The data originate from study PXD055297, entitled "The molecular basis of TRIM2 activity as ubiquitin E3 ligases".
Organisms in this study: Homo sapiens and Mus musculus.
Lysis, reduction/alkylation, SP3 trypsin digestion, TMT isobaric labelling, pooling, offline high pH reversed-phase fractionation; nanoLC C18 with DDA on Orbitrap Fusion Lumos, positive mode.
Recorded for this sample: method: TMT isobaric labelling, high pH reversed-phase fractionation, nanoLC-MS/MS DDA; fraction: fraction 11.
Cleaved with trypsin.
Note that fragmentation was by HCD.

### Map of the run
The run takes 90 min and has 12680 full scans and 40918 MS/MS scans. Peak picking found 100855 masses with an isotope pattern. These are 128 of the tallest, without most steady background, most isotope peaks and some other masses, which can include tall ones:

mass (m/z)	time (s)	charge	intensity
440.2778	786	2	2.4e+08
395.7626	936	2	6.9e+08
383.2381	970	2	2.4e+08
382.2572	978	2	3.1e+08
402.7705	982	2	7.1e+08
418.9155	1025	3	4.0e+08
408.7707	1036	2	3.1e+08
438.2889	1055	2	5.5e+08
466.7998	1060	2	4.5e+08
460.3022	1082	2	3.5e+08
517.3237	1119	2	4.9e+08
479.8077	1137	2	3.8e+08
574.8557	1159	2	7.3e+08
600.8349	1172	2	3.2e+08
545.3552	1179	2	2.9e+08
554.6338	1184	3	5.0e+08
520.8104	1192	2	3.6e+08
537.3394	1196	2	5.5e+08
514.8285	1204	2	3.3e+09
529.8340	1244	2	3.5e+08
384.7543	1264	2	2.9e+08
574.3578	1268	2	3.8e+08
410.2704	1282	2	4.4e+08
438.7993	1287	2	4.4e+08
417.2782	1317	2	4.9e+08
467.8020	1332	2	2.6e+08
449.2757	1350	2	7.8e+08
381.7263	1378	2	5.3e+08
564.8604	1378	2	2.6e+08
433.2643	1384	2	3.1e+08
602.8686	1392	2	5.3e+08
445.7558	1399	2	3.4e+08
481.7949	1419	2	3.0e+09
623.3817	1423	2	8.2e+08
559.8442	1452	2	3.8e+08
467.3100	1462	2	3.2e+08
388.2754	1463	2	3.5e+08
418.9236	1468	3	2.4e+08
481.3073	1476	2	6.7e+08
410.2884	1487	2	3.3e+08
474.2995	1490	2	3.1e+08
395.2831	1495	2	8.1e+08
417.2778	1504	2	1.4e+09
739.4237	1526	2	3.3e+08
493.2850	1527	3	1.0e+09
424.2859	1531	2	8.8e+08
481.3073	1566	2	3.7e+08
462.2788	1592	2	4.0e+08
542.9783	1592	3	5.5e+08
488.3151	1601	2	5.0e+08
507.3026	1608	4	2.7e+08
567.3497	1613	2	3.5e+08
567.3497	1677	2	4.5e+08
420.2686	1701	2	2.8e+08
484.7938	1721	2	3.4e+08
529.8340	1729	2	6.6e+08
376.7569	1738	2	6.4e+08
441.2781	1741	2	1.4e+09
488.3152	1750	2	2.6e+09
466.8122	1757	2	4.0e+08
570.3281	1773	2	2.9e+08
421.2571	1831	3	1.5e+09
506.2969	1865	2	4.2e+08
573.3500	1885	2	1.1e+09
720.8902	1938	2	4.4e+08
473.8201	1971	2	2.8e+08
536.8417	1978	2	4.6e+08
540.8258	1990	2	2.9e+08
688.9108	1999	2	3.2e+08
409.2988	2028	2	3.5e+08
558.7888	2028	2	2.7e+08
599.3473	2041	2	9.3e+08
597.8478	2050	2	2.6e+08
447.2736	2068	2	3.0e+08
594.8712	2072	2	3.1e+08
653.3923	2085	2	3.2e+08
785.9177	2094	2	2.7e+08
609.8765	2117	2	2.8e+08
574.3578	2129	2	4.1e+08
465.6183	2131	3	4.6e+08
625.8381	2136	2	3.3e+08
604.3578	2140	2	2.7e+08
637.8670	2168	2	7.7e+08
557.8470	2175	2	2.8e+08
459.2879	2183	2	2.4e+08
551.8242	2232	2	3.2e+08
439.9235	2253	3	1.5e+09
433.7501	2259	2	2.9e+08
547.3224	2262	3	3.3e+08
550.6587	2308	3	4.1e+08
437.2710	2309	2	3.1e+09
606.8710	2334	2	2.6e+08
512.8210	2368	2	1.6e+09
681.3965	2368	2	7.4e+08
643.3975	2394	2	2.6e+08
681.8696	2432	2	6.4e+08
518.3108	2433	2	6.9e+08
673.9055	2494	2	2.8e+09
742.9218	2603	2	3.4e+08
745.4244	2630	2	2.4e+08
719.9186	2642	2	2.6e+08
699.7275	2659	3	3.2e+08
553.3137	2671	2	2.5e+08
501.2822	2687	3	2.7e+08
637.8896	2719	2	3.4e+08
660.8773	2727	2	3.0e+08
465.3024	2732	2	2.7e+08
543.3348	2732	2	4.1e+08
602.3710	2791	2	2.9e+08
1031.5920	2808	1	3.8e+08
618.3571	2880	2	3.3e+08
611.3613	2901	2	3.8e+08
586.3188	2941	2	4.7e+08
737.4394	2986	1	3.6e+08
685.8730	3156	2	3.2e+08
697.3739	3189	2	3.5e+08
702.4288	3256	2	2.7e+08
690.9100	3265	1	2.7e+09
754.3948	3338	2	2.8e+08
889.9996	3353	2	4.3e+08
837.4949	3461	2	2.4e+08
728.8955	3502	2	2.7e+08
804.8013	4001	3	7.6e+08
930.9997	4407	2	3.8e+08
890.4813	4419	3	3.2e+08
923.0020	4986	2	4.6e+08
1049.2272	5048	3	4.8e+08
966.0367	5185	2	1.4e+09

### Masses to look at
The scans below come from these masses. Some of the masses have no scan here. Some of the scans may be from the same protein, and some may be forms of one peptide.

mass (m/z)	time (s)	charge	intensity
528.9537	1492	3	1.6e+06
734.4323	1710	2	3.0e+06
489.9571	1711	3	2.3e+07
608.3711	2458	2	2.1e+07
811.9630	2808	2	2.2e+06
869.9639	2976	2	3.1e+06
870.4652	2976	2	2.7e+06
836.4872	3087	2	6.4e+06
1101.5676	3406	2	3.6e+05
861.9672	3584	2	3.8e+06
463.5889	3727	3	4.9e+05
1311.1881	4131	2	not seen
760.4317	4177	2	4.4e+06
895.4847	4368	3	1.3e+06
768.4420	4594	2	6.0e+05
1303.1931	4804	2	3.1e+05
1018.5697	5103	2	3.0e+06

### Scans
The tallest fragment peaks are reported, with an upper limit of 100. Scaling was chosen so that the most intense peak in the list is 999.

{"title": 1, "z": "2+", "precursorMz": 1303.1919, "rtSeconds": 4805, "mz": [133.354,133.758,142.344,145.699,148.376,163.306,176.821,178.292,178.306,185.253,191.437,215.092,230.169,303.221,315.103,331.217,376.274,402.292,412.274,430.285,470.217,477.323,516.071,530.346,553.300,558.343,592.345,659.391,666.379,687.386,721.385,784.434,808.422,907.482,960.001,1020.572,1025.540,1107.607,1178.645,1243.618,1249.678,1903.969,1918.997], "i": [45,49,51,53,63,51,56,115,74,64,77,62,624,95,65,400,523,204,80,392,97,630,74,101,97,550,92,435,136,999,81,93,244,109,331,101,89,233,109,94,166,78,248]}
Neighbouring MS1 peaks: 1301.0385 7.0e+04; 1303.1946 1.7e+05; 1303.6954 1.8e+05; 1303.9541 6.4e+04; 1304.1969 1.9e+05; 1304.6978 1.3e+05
Suggested sequence: [+229.1629]-TVQEPPGSMSIAASLVSEDTK[+229.1629] - 0.99
Fragment matches:
m/z 687.386: b4
m/z 477.323: y2
m/z 230.169: whole tag
m/z 558.343: b3
m/z 376.274: y1
m/z 659.391: a4
m/z 331.217: b1
m/z 430.285: b2
m/z 960.001: y17 2+
m/z 1918.997: y17
m/z 808.422: y5
m/z 1107.607: y8
m/z 402.292: a2
m/z 1249.678: y10
m/z 907.482: y6
m/z 1178.645: y9
m/z 530.346: a3
m/z 1020.572: y7
m/z 303.221: a1
m/z 1243.618: b10
m/z 784.434: b5
m/z 592.345: y3
m/z 1025.540: b8
m/z 721.385: y4
m/z 412.274: b2-H2O

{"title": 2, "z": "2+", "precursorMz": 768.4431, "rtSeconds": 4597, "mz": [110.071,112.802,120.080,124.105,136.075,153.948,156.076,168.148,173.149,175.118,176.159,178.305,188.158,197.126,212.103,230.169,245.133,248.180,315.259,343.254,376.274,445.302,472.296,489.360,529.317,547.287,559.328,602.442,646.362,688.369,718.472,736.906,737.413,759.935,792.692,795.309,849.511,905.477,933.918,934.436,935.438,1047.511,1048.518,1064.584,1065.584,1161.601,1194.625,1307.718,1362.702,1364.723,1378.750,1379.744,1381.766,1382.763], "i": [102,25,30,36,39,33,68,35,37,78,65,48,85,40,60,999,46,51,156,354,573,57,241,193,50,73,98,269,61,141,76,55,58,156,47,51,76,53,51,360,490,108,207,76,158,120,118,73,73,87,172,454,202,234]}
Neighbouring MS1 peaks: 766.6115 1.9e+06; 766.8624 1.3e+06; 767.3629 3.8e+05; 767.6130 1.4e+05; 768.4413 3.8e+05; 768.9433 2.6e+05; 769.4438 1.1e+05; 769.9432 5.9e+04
Suggested sequence: [+229.1629]-LESEMDILK[+229.1629] - 0.99
Fragment matches:
m/z 230.169: whole tag
m/z 376.274: y1
m/z 934.436: b6
m/z 343.254: b1
m/z 602.442: y3
m/z 472.296: b2
m/z 489.360: y2
m/z 315.259: a1
m/z 688.369: b4
m/z 1047.511: b7
m/z 559.328: b3
m/z 1064.584: y7

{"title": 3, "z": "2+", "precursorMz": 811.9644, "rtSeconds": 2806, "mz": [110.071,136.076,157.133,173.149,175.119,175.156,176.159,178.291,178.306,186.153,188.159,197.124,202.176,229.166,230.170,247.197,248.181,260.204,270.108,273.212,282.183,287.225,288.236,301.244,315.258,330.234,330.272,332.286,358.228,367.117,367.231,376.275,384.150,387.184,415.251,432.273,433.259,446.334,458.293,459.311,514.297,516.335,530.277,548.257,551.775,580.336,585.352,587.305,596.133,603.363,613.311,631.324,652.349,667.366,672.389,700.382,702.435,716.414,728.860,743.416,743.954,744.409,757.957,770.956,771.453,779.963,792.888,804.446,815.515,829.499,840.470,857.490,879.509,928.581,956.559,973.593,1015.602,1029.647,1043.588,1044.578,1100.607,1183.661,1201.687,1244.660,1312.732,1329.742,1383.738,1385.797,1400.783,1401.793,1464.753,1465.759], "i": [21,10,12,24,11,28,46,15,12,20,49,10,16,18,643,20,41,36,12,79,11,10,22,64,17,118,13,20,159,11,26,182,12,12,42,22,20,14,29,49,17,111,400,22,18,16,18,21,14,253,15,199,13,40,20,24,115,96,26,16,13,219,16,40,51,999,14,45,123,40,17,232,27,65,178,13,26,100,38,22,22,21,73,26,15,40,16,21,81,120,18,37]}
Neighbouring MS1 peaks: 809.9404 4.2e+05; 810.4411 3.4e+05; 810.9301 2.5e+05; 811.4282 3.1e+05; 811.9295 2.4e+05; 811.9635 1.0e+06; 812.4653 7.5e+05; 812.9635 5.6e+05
Suggested sequence: [+229.1629]-QGDTILVSGM[+15.9949]K[+229.1629] - 0.99
Fragment matches:
m/z 779.963: precursor-CH4SO 2+
m/z 230.170: whole tag
m/z 530.277: b3
m/z 603.363: y4-CH4SO
m/z 857.490: b6
m/z 744.409: b5
m/z 631.324: b4
m/z 376.275: y1
m/z 956.559: b7
m/z 358.228: b1
m/z 815.515: y6-CH4SO
m/z 330.234: a1
m/z 702.435: y5-CH4SO
m/z 516.335: y3-CH4SO
m/z 1029.647: y8-CH4SO
m/z 716.414: a5
m/z 459.311: y2-CH4SO
m/z 415.251: b2
m/z 667.366: y4
m/z 829.499: a6
m/z 1043.588: b8
m/z 879.509: y6
m/z 1015.602: a8
m/z 1100.607: b9
m/z 840.470: b6-NH3
m/z 580.336: y3
m/z 613.311: b4-H2O
m/z 387.184: GDTI internal

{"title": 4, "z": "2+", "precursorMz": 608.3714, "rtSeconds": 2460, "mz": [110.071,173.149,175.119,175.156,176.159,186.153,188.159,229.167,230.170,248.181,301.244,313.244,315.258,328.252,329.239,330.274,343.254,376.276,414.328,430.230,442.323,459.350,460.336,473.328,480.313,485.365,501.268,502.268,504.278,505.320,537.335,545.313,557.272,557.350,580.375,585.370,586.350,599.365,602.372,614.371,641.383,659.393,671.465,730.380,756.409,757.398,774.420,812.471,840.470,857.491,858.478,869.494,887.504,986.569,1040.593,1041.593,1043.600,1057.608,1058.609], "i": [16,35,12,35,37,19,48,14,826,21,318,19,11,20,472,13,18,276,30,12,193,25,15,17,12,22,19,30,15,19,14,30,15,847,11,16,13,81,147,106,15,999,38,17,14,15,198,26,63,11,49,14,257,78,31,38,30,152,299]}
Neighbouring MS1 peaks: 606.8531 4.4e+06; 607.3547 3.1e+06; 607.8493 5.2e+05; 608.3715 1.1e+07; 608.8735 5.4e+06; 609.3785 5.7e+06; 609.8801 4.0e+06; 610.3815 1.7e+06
Suggested sequence: [+229.1629]-VLDGPEK[+229.1629] - 0.99
Fragment matches:
m/z 659.393: y4
m/z 557.350: b3
m/z 230.170: whole tag
m/z 329.239: b1
m/z 301.244: a1
m/z 376.276: y1
m/z 887.504: y6
m/z 774.420: y5
m/z 442.323: b2
m/z 602.372: y3
m/z 614.371: b4
m/z 599.365: precursor-H2O 2+
m/z 840.470: b6
m/z 414.328: a2
m/z 812.471: a6
m/z 505.320: y2
m/z 757.398: y5-NH3
m/z 641.383: y4-H2O
m/z 756.409: y5-H2O
m/z 869.494: y6-H2O

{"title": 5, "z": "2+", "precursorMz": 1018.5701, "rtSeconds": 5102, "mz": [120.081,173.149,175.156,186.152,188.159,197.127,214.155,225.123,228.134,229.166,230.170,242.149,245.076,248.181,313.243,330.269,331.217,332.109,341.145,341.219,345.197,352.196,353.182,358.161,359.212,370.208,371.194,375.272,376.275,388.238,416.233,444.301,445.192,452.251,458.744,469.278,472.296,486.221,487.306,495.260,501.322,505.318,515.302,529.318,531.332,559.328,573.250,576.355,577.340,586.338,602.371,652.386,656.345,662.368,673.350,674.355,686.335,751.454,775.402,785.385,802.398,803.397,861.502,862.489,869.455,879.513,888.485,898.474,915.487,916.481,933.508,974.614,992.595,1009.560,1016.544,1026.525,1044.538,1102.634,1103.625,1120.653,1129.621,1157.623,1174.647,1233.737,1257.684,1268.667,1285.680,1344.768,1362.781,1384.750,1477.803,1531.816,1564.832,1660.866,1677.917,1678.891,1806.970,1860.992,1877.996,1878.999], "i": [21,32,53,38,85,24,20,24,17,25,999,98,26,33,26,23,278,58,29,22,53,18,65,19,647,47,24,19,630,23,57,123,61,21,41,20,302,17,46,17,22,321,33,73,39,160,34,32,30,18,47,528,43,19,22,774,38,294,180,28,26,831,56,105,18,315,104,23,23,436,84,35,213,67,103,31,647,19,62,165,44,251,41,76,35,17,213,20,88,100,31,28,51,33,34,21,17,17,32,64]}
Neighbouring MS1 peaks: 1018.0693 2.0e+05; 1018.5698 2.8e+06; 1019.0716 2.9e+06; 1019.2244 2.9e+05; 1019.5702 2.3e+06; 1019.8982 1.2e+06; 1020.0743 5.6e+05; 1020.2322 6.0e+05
Suggested sequence: [+229.1629]-ELSDEIQIQVFEK[+229.1629] - 0.99
Fragment matches:
m/z 230.170: whole tag
m/z 803.397: b5
m/z 674.355: b4
m/z 359.212: b1
m/z 1044.538: b7
m/z 376.275: y1
m/z 652.386: y3
m/z 916.481: b6
m/z 505.318: y2
m/z 879.513: y5
m/z 472.296: b2
m/z 751.454: y4
m/z 331.217: a1
m/z 1157.623: b8
m/z 992.595: y6
m/z 1285.680: b9
m/z 775.402: a5
m/z 1120.653: y7
m/z 559.328: b3
m/z 444.301: a2
m/z 862.489: y5-NH3
m/z 888.485: a6
m/z 1016.544: a7
m/z 1384.750: b10
m/z 242.149: IQ internal
m/z 1362.781: y9
m/z 1233.737: y8
m/z 1009.560: precursor-H2O 2+
m/z 353.182: EIQ-H2O internal
m/z 1103.625: y7-NH3
m/z 445.192: LSDE internal
m/z 332.109: SDE internal
m/z 861.502: y5-H2O
m/z 1564.832: y11
m/z 370.208: QIQ internal
m/z 487.306: y2-H2O
m/z 1129.621: a8
m/z 656.345: b4-H2O
m/z 531.332: a3
m/z 1257.684: a9
m/z 1677.917: y12
m/z 1660.866: b12
m/z 1477.803: y10
m/z 1026.525: b7-H2O
m/z 1531.816: b11
m/z 785.385: b5-H2O
m/z 245.076: DE internal
m/z 371.194: EIQ internal
m/z 898.474: b6-H2O
m/z 341.219: IQV internal
m/z 120.081: immonium F
m/z 214.155: IQ-CO internal
m/z 469.278: QIQV internal
m/z 1344.768: y9-H2O
m/z 358.161: DEI internal
m/z 1102.634: y7-H2O
m/z 228.134: QV internal
m/z 486.221: DEIQ internal

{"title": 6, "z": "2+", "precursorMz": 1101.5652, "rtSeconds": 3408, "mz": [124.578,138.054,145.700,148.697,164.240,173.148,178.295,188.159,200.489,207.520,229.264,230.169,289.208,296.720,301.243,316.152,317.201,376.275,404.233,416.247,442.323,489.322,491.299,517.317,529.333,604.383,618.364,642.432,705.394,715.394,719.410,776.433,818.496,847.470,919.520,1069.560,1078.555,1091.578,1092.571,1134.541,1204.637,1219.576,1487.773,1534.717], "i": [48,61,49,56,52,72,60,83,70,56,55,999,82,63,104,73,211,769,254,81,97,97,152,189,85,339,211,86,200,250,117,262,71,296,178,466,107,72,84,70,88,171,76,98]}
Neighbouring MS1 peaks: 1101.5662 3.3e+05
Suggested sequence: [+229.1629]-SSITSAASSM[+15.9949]DSLDIDK[+229.1629] - 0.99
Fragment matches:
m/z 230.169: whole tag
m/z 376.275: y1
m/z 1069.560: precursor-CH4SO 2+
m/z 604.383: y3
m/z 847.470: b7
m/z 776.433: b6
m/z 404.233: b2
m/z 317.201: b1
m/z 618.364: b4
m/z 705.394: b5
m/z 517.317: b3
m/z 919.520: y6
m/z 491.299: y2
m/z 719.410: y4
m/z 489.322: a3
m/z 289.208: a1
m/z 316.152: DSL internal

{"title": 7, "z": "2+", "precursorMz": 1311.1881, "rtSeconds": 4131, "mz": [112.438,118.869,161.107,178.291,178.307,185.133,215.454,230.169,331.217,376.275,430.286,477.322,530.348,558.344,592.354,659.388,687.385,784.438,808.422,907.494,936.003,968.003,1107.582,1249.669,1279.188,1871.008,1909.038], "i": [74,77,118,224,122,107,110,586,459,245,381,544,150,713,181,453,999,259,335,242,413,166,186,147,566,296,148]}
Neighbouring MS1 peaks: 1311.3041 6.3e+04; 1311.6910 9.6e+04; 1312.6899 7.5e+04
Relative to scan 1, this peptide measures about 15.99 Da heavier. The peaks in common include scan 1's b4, b5, y1, y2, y3, y5, y6 and y10. Shifted by that mass, divided by the ion's charge: scan 1's y17 2+ to 968.003.
Suggested sequence: [+229.1629]-TVQEPPGSM[+15.9949]SIAASLVSEDTK[+229.1629] - 0.99
Fragment matches:
m/z 687.385: b4
m/z 558.344: b3
m/z 230.169: whole tag
m/z 1279.188: precursor-CH4SO 2+
m/z 477.322: y2
m/z 331.217: b1
m/z 659.388: a4
m/z 936.003: y17-CH4SO 2+
m/z 430.286: b2
m/z 808.422: y5
m/z 784.438: b5
m/z 376.275: y1
m/z 907.494: y6
m/z 592.354: y3
m/z 968.003: y17 2+
m/z 530.348: a3
m/z 1249.669: y10

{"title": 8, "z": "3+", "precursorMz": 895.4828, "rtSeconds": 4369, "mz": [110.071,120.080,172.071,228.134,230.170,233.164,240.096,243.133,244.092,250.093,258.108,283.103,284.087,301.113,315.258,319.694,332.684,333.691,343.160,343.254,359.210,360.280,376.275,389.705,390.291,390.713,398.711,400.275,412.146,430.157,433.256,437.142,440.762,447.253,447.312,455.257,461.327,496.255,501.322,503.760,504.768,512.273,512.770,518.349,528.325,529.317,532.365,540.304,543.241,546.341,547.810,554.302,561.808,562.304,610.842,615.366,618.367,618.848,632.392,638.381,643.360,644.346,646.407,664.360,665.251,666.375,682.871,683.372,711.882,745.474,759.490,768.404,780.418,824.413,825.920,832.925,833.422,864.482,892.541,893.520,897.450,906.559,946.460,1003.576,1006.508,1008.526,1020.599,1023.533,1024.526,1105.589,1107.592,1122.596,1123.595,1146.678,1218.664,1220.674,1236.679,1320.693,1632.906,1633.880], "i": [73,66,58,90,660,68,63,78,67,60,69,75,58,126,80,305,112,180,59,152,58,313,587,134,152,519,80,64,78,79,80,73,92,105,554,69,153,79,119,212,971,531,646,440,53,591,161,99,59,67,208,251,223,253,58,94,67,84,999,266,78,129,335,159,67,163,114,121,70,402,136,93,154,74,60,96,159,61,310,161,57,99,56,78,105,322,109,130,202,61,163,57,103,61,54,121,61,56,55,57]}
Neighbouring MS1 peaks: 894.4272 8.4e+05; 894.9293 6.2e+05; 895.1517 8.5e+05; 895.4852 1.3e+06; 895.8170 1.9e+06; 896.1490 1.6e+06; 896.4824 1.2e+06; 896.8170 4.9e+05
Suggested sequence: unknown

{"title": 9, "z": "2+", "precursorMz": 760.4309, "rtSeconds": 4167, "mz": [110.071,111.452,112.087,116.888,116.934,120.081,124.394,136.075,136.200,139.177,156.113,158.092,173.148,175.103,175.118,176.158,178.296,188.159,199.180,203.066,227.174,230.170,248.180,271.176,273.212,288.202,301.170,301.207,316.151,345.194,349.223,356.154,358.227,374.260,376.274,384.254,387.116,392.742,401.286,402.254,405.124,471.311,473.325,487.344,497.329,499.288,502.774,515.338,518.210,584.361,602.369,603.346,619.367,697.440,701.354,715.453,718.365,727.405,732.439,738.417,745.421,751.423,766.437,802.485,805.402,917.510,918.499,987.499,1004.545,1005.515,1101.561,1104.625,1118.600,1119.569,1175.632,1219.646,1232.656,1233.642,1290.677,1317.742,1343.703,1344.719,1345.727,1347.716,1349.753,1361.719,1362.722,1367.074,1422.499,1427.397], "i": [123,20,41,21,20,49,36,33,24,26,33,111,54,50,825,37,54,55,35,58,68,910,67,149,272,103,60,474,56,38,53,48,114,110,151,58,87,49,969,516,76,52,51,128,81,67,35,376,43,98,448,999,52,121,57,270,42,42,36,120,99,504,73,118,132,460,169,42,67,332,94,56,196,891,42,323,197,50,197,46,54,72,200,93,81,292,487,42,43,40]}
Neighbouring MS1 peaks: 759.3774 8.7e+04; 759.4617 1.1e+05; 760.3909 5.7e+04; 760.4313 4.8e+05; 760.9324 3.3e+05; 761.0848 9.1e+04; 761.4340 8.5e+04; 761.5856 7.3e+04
Suggested sequence: [+229.1629]-ATISLSDSDLLR - 0.99
Fragment matches:
m/z 603.346: y5
m/z 401.286: y3
m/z 230.170: whole tag
m/z 1119.569: b9
m/z 175.118: y1
m/z 402.254: b2
m/z 751.423: precursor-H2O 2+
m/z 301.207: b1
m/z 917.510: b7
m/z 602.369: b4
m/z 515.338: b3
m/z 1005.515: y9
m/z 1219.646: y11
m/z 273.212: a1
m/z 715.453: b5
m/z 1345.727: b11
m/z 1232.656: b10
m/z 1118.600: y10
m/z 271.176: y2-NH3
m/z 805.402: y7
m/z 487.344: a3
m/z 697.440: b5-H2O
m/z 802.485: b6
m/z 158.092: y1-NH3
m/z 374.260: a2
m/z 288.202: y2
m/z 584.361: b4-H2O
m/z 1101.561: b9-H2O
m/z 497.329: b3-H2O
m/z 405.124: SDSD internal
m/z 227.174: LL internal
m/z 499.288: y4-NH3
m/z 1004.545: b8
m/z 203.066: SD internal
m/z 316.151: LSD internal
m/z 1317.742: a11
m/z 987.499: y9-H2O
m/z 718.365: y6
m/z 112.087: immonium R-NH3
m/z 199.180: LL-CO internal

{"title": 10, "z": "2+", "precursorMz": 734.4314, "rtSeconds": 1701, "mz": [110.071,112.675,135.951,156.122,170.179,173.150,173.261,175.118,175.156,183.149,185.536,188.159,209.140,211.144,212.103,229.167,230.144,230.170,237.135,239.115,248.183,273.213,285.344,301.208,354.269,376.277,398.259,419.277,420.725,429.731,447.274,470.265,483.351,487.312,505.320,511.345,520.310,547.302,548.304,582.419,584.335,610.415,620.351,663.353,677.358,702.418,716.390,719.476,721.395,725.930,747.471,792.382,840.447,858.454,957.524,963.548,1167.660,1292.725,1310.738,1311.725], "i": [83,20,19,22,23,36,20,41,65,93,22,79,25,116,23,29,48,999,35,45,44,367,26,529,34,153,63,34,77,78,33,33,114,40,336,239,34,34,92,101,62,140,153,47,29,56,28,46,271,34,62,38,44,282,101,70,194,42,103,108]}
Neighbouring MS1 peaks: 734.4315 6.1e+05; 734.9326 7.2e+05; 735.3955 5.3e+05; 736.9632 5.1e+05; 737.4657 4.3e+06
Suggested sequence: [+229.1629]-APIVHTDEK[+229.1629] - 0.99
Fragment matches:
m/z 230.170: whole tag
m/z 301.208: b1
m/z 273.213: a1
m/z 505.320: y2
m/z 858.454: y5
m/z 721.395: y4
m/z 511.345: b3
m/z 1167.660: y8
m/z 376.277: y1
m/z 620.351: y3
m/z 610.415: b4
m/z 211.144: PI internal
m/z 483.351: a3
m/z 582.419: a4
m/z 957.524: y6
m/z 183.149: PI-CO internal
m/z 110.071: immonium H
m/z 429.731: y5 2+
m/z 420.725: y5-H2O 2+
m/z 963.548: b7
m/z 398.259: b2
m/z 747.471: b5
m/z 584.335: y8 2+
m/z 719.476: a5
m/z 239.115: HT internal
m/z 840.447: y5-H2O
m/z 487.312: y2-H2O
m/z 237.135: VH internal
m/z 470.265: y6-H2O 2+
m/z 447.274: PIVH internal
m/z 209.140: VH-CO internal

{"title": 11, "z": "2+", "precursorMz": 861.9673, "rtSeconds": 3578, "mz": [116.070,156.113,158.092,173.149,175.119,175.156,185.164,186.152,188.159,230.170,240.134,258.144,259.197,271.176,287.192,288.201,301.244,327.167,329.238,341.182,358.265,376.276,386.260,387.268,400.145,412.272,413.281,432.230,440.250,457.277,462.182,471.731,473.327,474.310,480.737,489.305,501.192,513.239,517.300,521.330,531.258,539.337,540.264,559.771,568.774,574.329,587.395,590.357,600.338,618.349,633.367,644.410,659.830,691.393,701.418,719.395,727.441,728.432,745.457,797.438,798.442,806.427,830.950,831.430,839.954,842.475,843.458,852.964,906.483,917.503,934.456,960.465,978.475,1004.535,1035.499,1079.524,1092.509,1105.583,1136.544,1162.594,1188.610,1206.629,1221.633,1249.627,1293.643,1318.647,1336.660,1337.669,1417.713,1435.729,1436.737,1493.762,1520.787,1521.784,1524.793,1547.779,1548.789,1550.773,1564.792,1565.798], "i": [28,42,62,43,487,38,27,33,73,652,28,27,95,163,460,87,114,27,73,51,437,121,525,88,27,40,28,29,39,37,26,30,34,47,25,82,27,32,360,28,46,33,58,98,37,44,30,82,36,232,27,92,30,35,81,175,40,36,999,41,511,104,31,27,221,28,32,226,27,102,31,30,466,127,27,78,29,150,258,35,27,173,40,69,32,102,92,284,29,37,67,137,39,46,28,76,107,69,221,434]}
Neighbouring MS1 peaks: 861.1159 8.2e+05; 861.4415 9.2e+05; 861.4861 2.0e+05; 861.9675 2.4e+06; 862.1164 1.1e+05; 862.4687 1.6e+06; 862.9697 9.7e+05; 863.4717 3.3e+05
Suggested sequence: [+229.1629]-GVMTTSGDTGLSVIR - 0.99
Fragment matches:
m/z 745.457: y7
m/z 230.170: whole tag
m/z 386.260: b2
m/z 175.119: y1
m/z 978.475: b8
m/z 287.192: b1
m/z 358.265: a2
m/z 517.300: b3
m/z 1337.669: y13
m/z 1136.544: b10
m/z 618.349: b4
m/z 852.964: precursor-H2O 2+
m/z 719.395: b5
m/z 1206.629: y12
m/z 271.176: y2-NH3
m/z 1105.583: y11
m/z 1004.535: y10
m/z 806.427: b6
m/z 917.503: y9
m/z 1318.647: b12-H2O
m/z 259.197: a1
m/z 1336.660: b12
m/z 644.410: y6
m/z 387.268: y3
m/z 288.201: y2
m/z 590.357: a4
m/z 489.305: a3
m/z 1079.524: b9
m/z 1249.627: b11
m/z 1436.737: y14
m/z 158.092: y1-NH3
m/z 727.441: y7-H2O
m/z 1221.633: a11
m/z 457.277: y4-NH3
m/z 1435.729: b13
m/z 728.432: y7-NH3
m/z 600.338: b4-H2O
m/z 843.458: y8-NH3
m/z 960.465: b8-H2O
m/z 1417.713: b13-H2O
m/z 842.475: y8-H2O
m/z 240.134: GLS-H2O internal
m/z 1188.610: y12-H2O
m/z 258.144: GLS internal

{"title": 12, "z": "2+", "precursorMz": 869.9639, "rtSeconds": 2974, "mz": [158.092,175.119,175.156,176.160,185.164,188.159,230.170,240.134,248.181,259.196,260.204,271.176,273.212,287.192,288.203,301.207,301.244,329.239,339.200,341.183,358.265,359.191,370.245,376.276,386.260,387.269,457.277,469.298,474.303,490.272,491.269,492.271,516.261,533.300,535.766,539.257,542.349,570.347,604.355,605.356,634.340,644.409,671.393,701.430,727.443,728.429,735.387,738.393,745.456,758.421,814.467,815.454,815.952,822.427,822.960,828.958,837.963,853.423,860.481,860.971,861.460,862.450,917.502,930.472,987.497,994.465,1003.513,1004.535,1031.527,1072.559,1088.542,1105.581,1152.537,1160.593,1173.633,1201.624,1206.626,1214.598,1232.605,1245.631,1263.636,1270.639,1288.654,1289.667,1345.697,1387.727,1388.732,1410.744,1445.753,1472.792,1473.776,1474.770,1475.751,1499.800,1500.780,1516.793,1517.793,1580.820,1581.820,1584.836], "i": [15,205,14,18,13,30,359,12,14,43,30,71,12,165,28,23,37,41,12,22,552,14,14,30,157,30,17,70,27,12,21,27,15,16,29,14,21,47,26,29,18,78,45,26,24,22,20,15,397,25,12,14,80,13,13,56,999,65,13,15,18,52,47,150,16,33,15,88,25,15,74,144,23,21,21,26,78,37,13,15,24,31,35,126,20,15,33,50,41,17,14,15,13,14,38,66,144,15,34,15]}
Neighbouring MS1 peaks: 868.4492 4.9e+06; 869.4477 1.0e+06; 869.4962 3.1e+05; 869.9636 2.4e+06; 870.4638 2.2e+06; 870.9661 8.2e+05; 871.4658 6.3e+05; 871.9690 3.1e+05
Compared with scan 11, this peptide measures about 15.99 Da heavier. Shared peaks include that scan's y2, y3, y6, y7, y9, y10, y11 and y12. Moved by the same mass: that scan's b3 to 533.300, b4 to 634.340, b5 to 735.387, b6 to 822.427, b8 to 994.465.
Suggested sequence: [+229.1629]-GVM[+15.9949]TTSGDTGLSVIR - 0.99
Fragment matches:
m/z 837.963: precursor-CH4SO 2+
m/z 358.265: a2
m/z 745.456: y7
m/z 230.170: whole tag
m/z 175.119: y1
m/z 287.192: b1
m/z 386.260: b2
m/z 930.472: b8-CH4SO
m/z 1105.581: y11
m/z 1289.667: y13-CH4SO
m/z 1004.535: y10
m/z 644.409: y6
m/z 1206.626: y12
m/z 1088.542: b10-CH4SO
m/z 271.176: y2-NH3
m/z 469.298: b3-CH4SO
m/z 917.502: y9
m/z 570.347: b4-CH4SO
m/z 671.393: b5-CH4SO
m/z 259.196: a1
m/z 1288.654: b12-CH4SO
m/z 994.465: b8
m/z 1388.732: y14-CH4SO
m/z 387.269: y3
m/z 288.203: y2
m/z 474.303: y4
m/z 1201.624: b11-CH4SO
m/z 758.421: b6-CH4SO
m/z 727.443: y7-H2O
m/z 1152.537: b10
m/z 728.429: y7-NH3
m/z 735.387: b5
m/z 634.340: b4
m/z 457.277: y4-NH3
m/z 533.300: b3
m/z 1387.727: b13-CH4SO
m/z 158.092: y1-NH3
m/z 359.191: TGLS internal
m/z 370.245: y3-NH3
m/z 860.481: y8
m/z 822.427: b6

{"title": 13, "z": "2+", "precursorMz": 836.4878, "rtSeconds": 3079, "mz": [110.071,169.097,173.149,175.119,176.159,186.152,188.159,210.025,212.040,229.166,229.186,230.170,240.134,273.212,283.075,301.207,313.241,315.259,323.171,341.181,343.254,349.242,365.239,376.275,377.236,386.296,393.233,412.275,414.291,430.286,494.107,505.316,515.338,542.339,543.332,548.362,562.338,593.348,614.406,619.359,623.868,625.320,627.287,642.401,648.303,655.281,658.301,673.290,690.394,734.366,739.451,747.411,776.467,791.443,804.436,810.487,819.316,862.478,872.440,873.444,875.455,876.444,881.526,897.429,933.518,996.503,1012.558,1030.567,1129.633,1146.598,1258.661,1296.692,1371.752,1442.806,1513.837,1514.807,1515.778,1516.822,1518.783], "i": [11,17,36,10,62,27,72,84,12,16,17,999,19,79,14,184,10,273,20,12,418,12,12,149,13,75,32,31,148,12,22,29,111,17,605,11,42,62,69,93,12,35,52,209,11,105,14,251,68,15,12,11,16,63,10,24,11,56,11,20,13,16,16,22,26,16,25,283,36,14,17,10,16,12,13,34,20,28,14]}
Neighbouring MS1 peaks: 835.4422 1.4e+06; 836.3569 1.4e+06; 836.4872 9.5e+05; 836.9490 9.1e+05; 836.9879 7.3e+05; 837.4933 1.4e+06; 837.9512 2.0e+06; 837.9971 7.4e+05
Suggested sequence: [+229.1629]-ALEVPAATAGGEK[+229.1629] - 0.99
Fragment matches:
m/z 230.170: whole tag
m/z 543.332: b3
m/z 1030.567: y9
m/z 642.401: b4
m/z 301.207: b1
m/z 376.275: y1
m/z 414.291: b2
m/z 515.338: a3
m/z 619.359: y4
m/z 273.212: a1
m/z 386.296: a2
m/z 614.406: a4
m/z 690.394: y5
m/z 791.443: y6
m/z 862.478: y7
m/z 562.338: y3
m/z 1129.633: y10
m/z 505.316: y2
m/z 933.518: y8
m/z 1012.558: y9-H2O
m/z 810.487: b6
m/z 240.134: PAA internal
m/z 169.097: PA internal
m/z 881.526: b7
m/z 1371.752: y12
m/z 739.451: b5
m/z 341.181: PAAT internal
m/z 1296.692: b12

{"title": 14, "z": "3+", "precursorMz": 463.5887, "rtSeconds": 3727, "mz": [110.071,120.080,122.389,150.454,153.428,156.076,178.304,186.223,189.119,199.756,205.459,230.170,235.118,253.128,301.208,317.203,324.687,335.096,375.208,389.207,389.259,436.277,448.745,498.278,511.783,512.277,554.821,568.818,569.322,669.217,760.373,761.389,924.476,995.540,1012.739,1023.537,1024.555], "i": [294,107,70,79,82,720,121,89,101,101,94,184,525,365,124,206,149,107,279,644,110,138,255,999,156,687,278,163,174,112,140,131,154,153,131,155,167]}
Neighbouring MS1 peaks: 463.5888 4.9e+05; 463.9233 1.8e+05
Suggested sequence: [+229.1629]-FRDEFVIPH - 0.99
Fragment matches:
m/z 156.076: y1
m/z 512.277: b6 2+
m/z 389.207: b4 2+
m/z 235.118: y2-H2O
m/z 253.128: y2
m/z 110.071: immonium H
m/z 230.170: whole tag
m/z 569.322: b7 2+ 13C
m/z 568.818: b7 2+
m/z 1023.537: b6
m/z 924.476: b5
m/z 324.687: b3 2+
m/z 760.373: b4-NH3
m/z 120.080: immonium F

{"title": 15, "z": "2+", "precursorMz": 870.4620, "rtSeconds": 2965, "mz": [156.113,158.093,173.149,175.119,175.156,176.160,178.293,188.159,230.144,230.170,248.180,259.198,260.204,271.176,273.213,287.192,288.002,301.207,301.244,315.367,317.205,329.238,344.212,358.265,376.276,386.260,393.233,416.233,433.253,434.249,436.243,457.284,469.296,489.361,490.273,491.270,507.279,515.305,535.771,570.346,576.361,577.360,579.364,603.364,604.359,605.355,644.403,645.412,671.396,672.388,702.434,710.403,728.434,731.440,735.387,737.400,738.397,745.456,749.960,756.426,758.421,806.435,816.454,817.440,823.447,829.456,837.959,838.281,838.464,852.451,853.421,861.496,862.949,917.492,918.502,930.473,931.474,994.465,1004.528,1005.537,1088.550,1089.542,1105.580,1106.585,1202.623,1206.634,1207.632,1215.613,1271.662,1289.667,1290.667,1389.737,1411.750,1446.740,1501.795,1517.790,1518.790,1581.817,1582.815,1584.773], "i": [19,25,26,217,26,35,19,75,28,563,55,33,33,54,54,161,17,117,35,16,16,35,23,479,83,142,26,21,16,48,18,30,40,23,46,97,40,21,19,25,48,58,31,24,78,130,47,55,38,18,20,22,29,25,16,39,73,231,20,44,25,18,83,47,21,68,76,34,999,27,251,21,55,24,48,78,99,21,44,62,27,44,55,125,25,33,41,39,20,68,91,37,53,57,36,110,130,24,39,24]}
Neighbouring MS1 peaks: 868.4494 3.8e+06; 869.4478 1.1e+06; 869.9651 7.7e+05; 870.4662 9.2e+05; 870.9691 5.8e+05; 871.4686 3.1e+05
Suggested sequence: [+229.1629]-GVM[+15.9949]TTSGDTGLSVIR at M+1 - 0.99
Fragment matches:
m/z 838.464: precursor-CH4SO 2+ 13C
m/z 230.170: whole tag
m/z 358.265: a2
m/z 745.456: y7
m/z 175.119: y1
m/z 287.192: b1
m/z 386.260: b2
m/z 1106.585: y11 13C
m/z 931.474: b8-CH4SO 13C
m/z 1290.667: y13-CH4SO 13C
m/z 930.473: b8-CH4SO
m/z 837.959: precursor-CH4SO 2+
m/z 1289.667: y13-CH4SO
m/z 1005.537: y10 13C
m/z 645.412: y6 13C
m/z 1105.580: y11
m/z 271.176: y2-NH3
m/z 918.502: y9 13C
m/z 644.403: y6
m/z 1004.528: y10
m/z 1207.632: y12 13C
m/z 469.296: b3-CH4SO
m/z 1206.634: y12
m/z 259.198: a1
m/z 457.284: y4-NH3
m/z 728.434: y7-NH3
m/z 1088.550: y11-NH3
m/z 570.346: b4-CH4SO
m/z 158.093: y1-NH3
m/z 758.421: b6-CH4SO
m/z 917.492: y9
m/z 994.465: b8
m/z 735.387: b5

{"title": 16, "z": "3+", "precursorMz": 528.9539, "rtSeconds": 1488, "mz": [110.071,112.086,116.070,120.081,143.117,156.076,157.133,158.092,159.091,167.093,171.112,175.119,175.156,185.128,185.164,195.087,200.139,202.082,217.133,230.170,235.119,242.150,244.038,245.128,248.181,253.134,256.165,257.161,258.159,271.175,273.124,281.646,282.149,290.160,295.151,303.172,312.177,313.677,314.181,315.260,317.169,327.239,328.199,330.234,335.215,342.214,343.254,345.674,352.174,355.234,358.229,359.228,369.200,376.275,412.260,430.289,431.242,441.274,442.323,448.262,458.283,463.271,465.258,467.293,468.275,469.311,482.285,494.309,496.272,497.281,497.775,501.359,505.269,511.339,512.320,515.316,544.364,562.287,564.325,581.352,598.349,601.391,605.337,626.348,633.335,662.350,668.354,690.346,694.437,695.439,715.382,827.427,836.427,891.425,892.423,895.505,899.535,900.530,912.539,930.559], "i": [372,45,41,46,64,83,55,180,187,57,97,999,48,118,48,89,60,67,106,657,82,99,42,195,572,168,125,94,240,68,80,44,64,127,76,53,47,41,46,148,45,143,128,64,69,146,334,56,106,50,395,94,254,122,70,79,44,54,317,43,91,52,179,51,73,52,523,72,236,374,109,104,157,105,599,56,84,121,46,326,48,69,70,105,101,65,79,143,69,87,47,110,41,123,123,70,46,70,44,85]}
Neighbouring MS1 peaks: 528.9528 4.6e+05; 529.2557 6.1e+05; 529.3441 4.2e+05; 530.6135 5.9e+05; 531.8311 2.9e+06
Suggested sequence: [+229.1629]-QM[+15.9949]GQSNLVLGHR - 0.99
Fragment matches:
m/z 175.119: y1
m/z 230.170: whole tag
m/z 482.285: y4
m/z 358.229: b1
m/z 110.071: immonium H
m/z 581.352: y5
m/z 369.200: y3
m/z 158.092: y1-NH3
m/z 465.258: y4-NH3
m/z 505.269: b2
m/z 690.346: b4
m/z 892.423: b6 13C
m/z 891.425: b6
m/z 562.287: b3
m/z 827.427: b6-CH4SO
m/z 352.174: y3-NH3
m/z 626.348: b4-CH4SO
m/z 295.151: y2-NH3
m/z 895.505: y8
m/z 694.437: y6
m/z 662.350: a4
m/z 330.234: a1
m/z 312.177: y2
m/z 564.325: y5-NH3
m/z 112.086: immonium R-NH3
m/z 448.262: y8 2+

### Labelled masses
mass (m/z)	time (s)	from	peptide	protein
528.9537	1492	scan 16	[+229.1629]-QM[+15.9949]GQSNLVLGHR	Nup210
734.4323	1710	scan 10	[+229.1629]-APIVHTDEK[+229.1629]	Nup210
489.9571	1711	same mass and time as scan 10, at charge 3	[+229.1629]-APIVHTDEK[+229.1629]	Nup210
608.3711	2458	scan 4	[+229.1629]-VLDGPEK[+229.1629]	Nup210
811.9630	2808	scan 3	[+229.1629]-QGDTILVSGM[+15.9949]K[+229.1629]	Nup210
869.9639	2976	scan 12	[+229.1629]-GVM[+15.9949]TTSGDTGLSVIR	Nup210
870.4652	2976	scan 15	[+229.1629]-GVM[+15.9949]TTSGDTGLSVIR at M+1	Nup210
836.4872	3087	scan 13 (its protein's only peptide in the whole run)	[+229.1629]-ALEVPAATAGGEK[+229.1629]	Llgl1 (rests on one peptide)
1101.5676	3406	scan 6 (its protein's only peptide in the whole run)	[+229.1629]-SSITSAASSM[+15.9949]DSLDIDK[+229.1629]	Raph1 (rests on one peptide)
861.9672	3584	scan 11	[+229.1629]-GVMTTSGDTGLSVIR	Nup210
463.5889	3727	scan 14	[+229.1629]-FRDEFVIPH	Relch
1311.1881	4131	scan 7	[+229.1629]-TVQEPPGSM[+15.9949]SIAASLVSEDTK[+229.1629]	Relch
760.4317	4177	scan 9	[+229.1629]-ATISLSDSDLLR	Dhx30
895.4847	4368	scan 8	unknown	-
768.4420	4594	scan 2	[+229.1629]-LESEMDILK[+229.1629]	Relch
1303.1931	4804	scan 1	[+229.1629]-TVQEPPGSMSIAASLVSEDTK[+229.1629]	Relch
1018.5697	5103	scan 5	[+229.1629]-ELSDEIQIQVFEK[+229.1629]	Nup210

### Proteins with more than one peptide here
- Scans 1, 2, 7 and 14: 3 peptides of RAB11-binding protein RELCH (Relch, Q148V7). These scans cover residues 383-391, 1081-1089 and 1171-1191 of its 1216 residues.
- Scans 3, 4, 5, 10, 11, 12, 15 and 16: 6 peptides of Nuclear pore membrane glycoprotein 210 (Nup210, Q9QY81). These scans cover residues 202-212, 314-325, 501-515, 1273-1285 and 1322-1337 of its 1886 residues.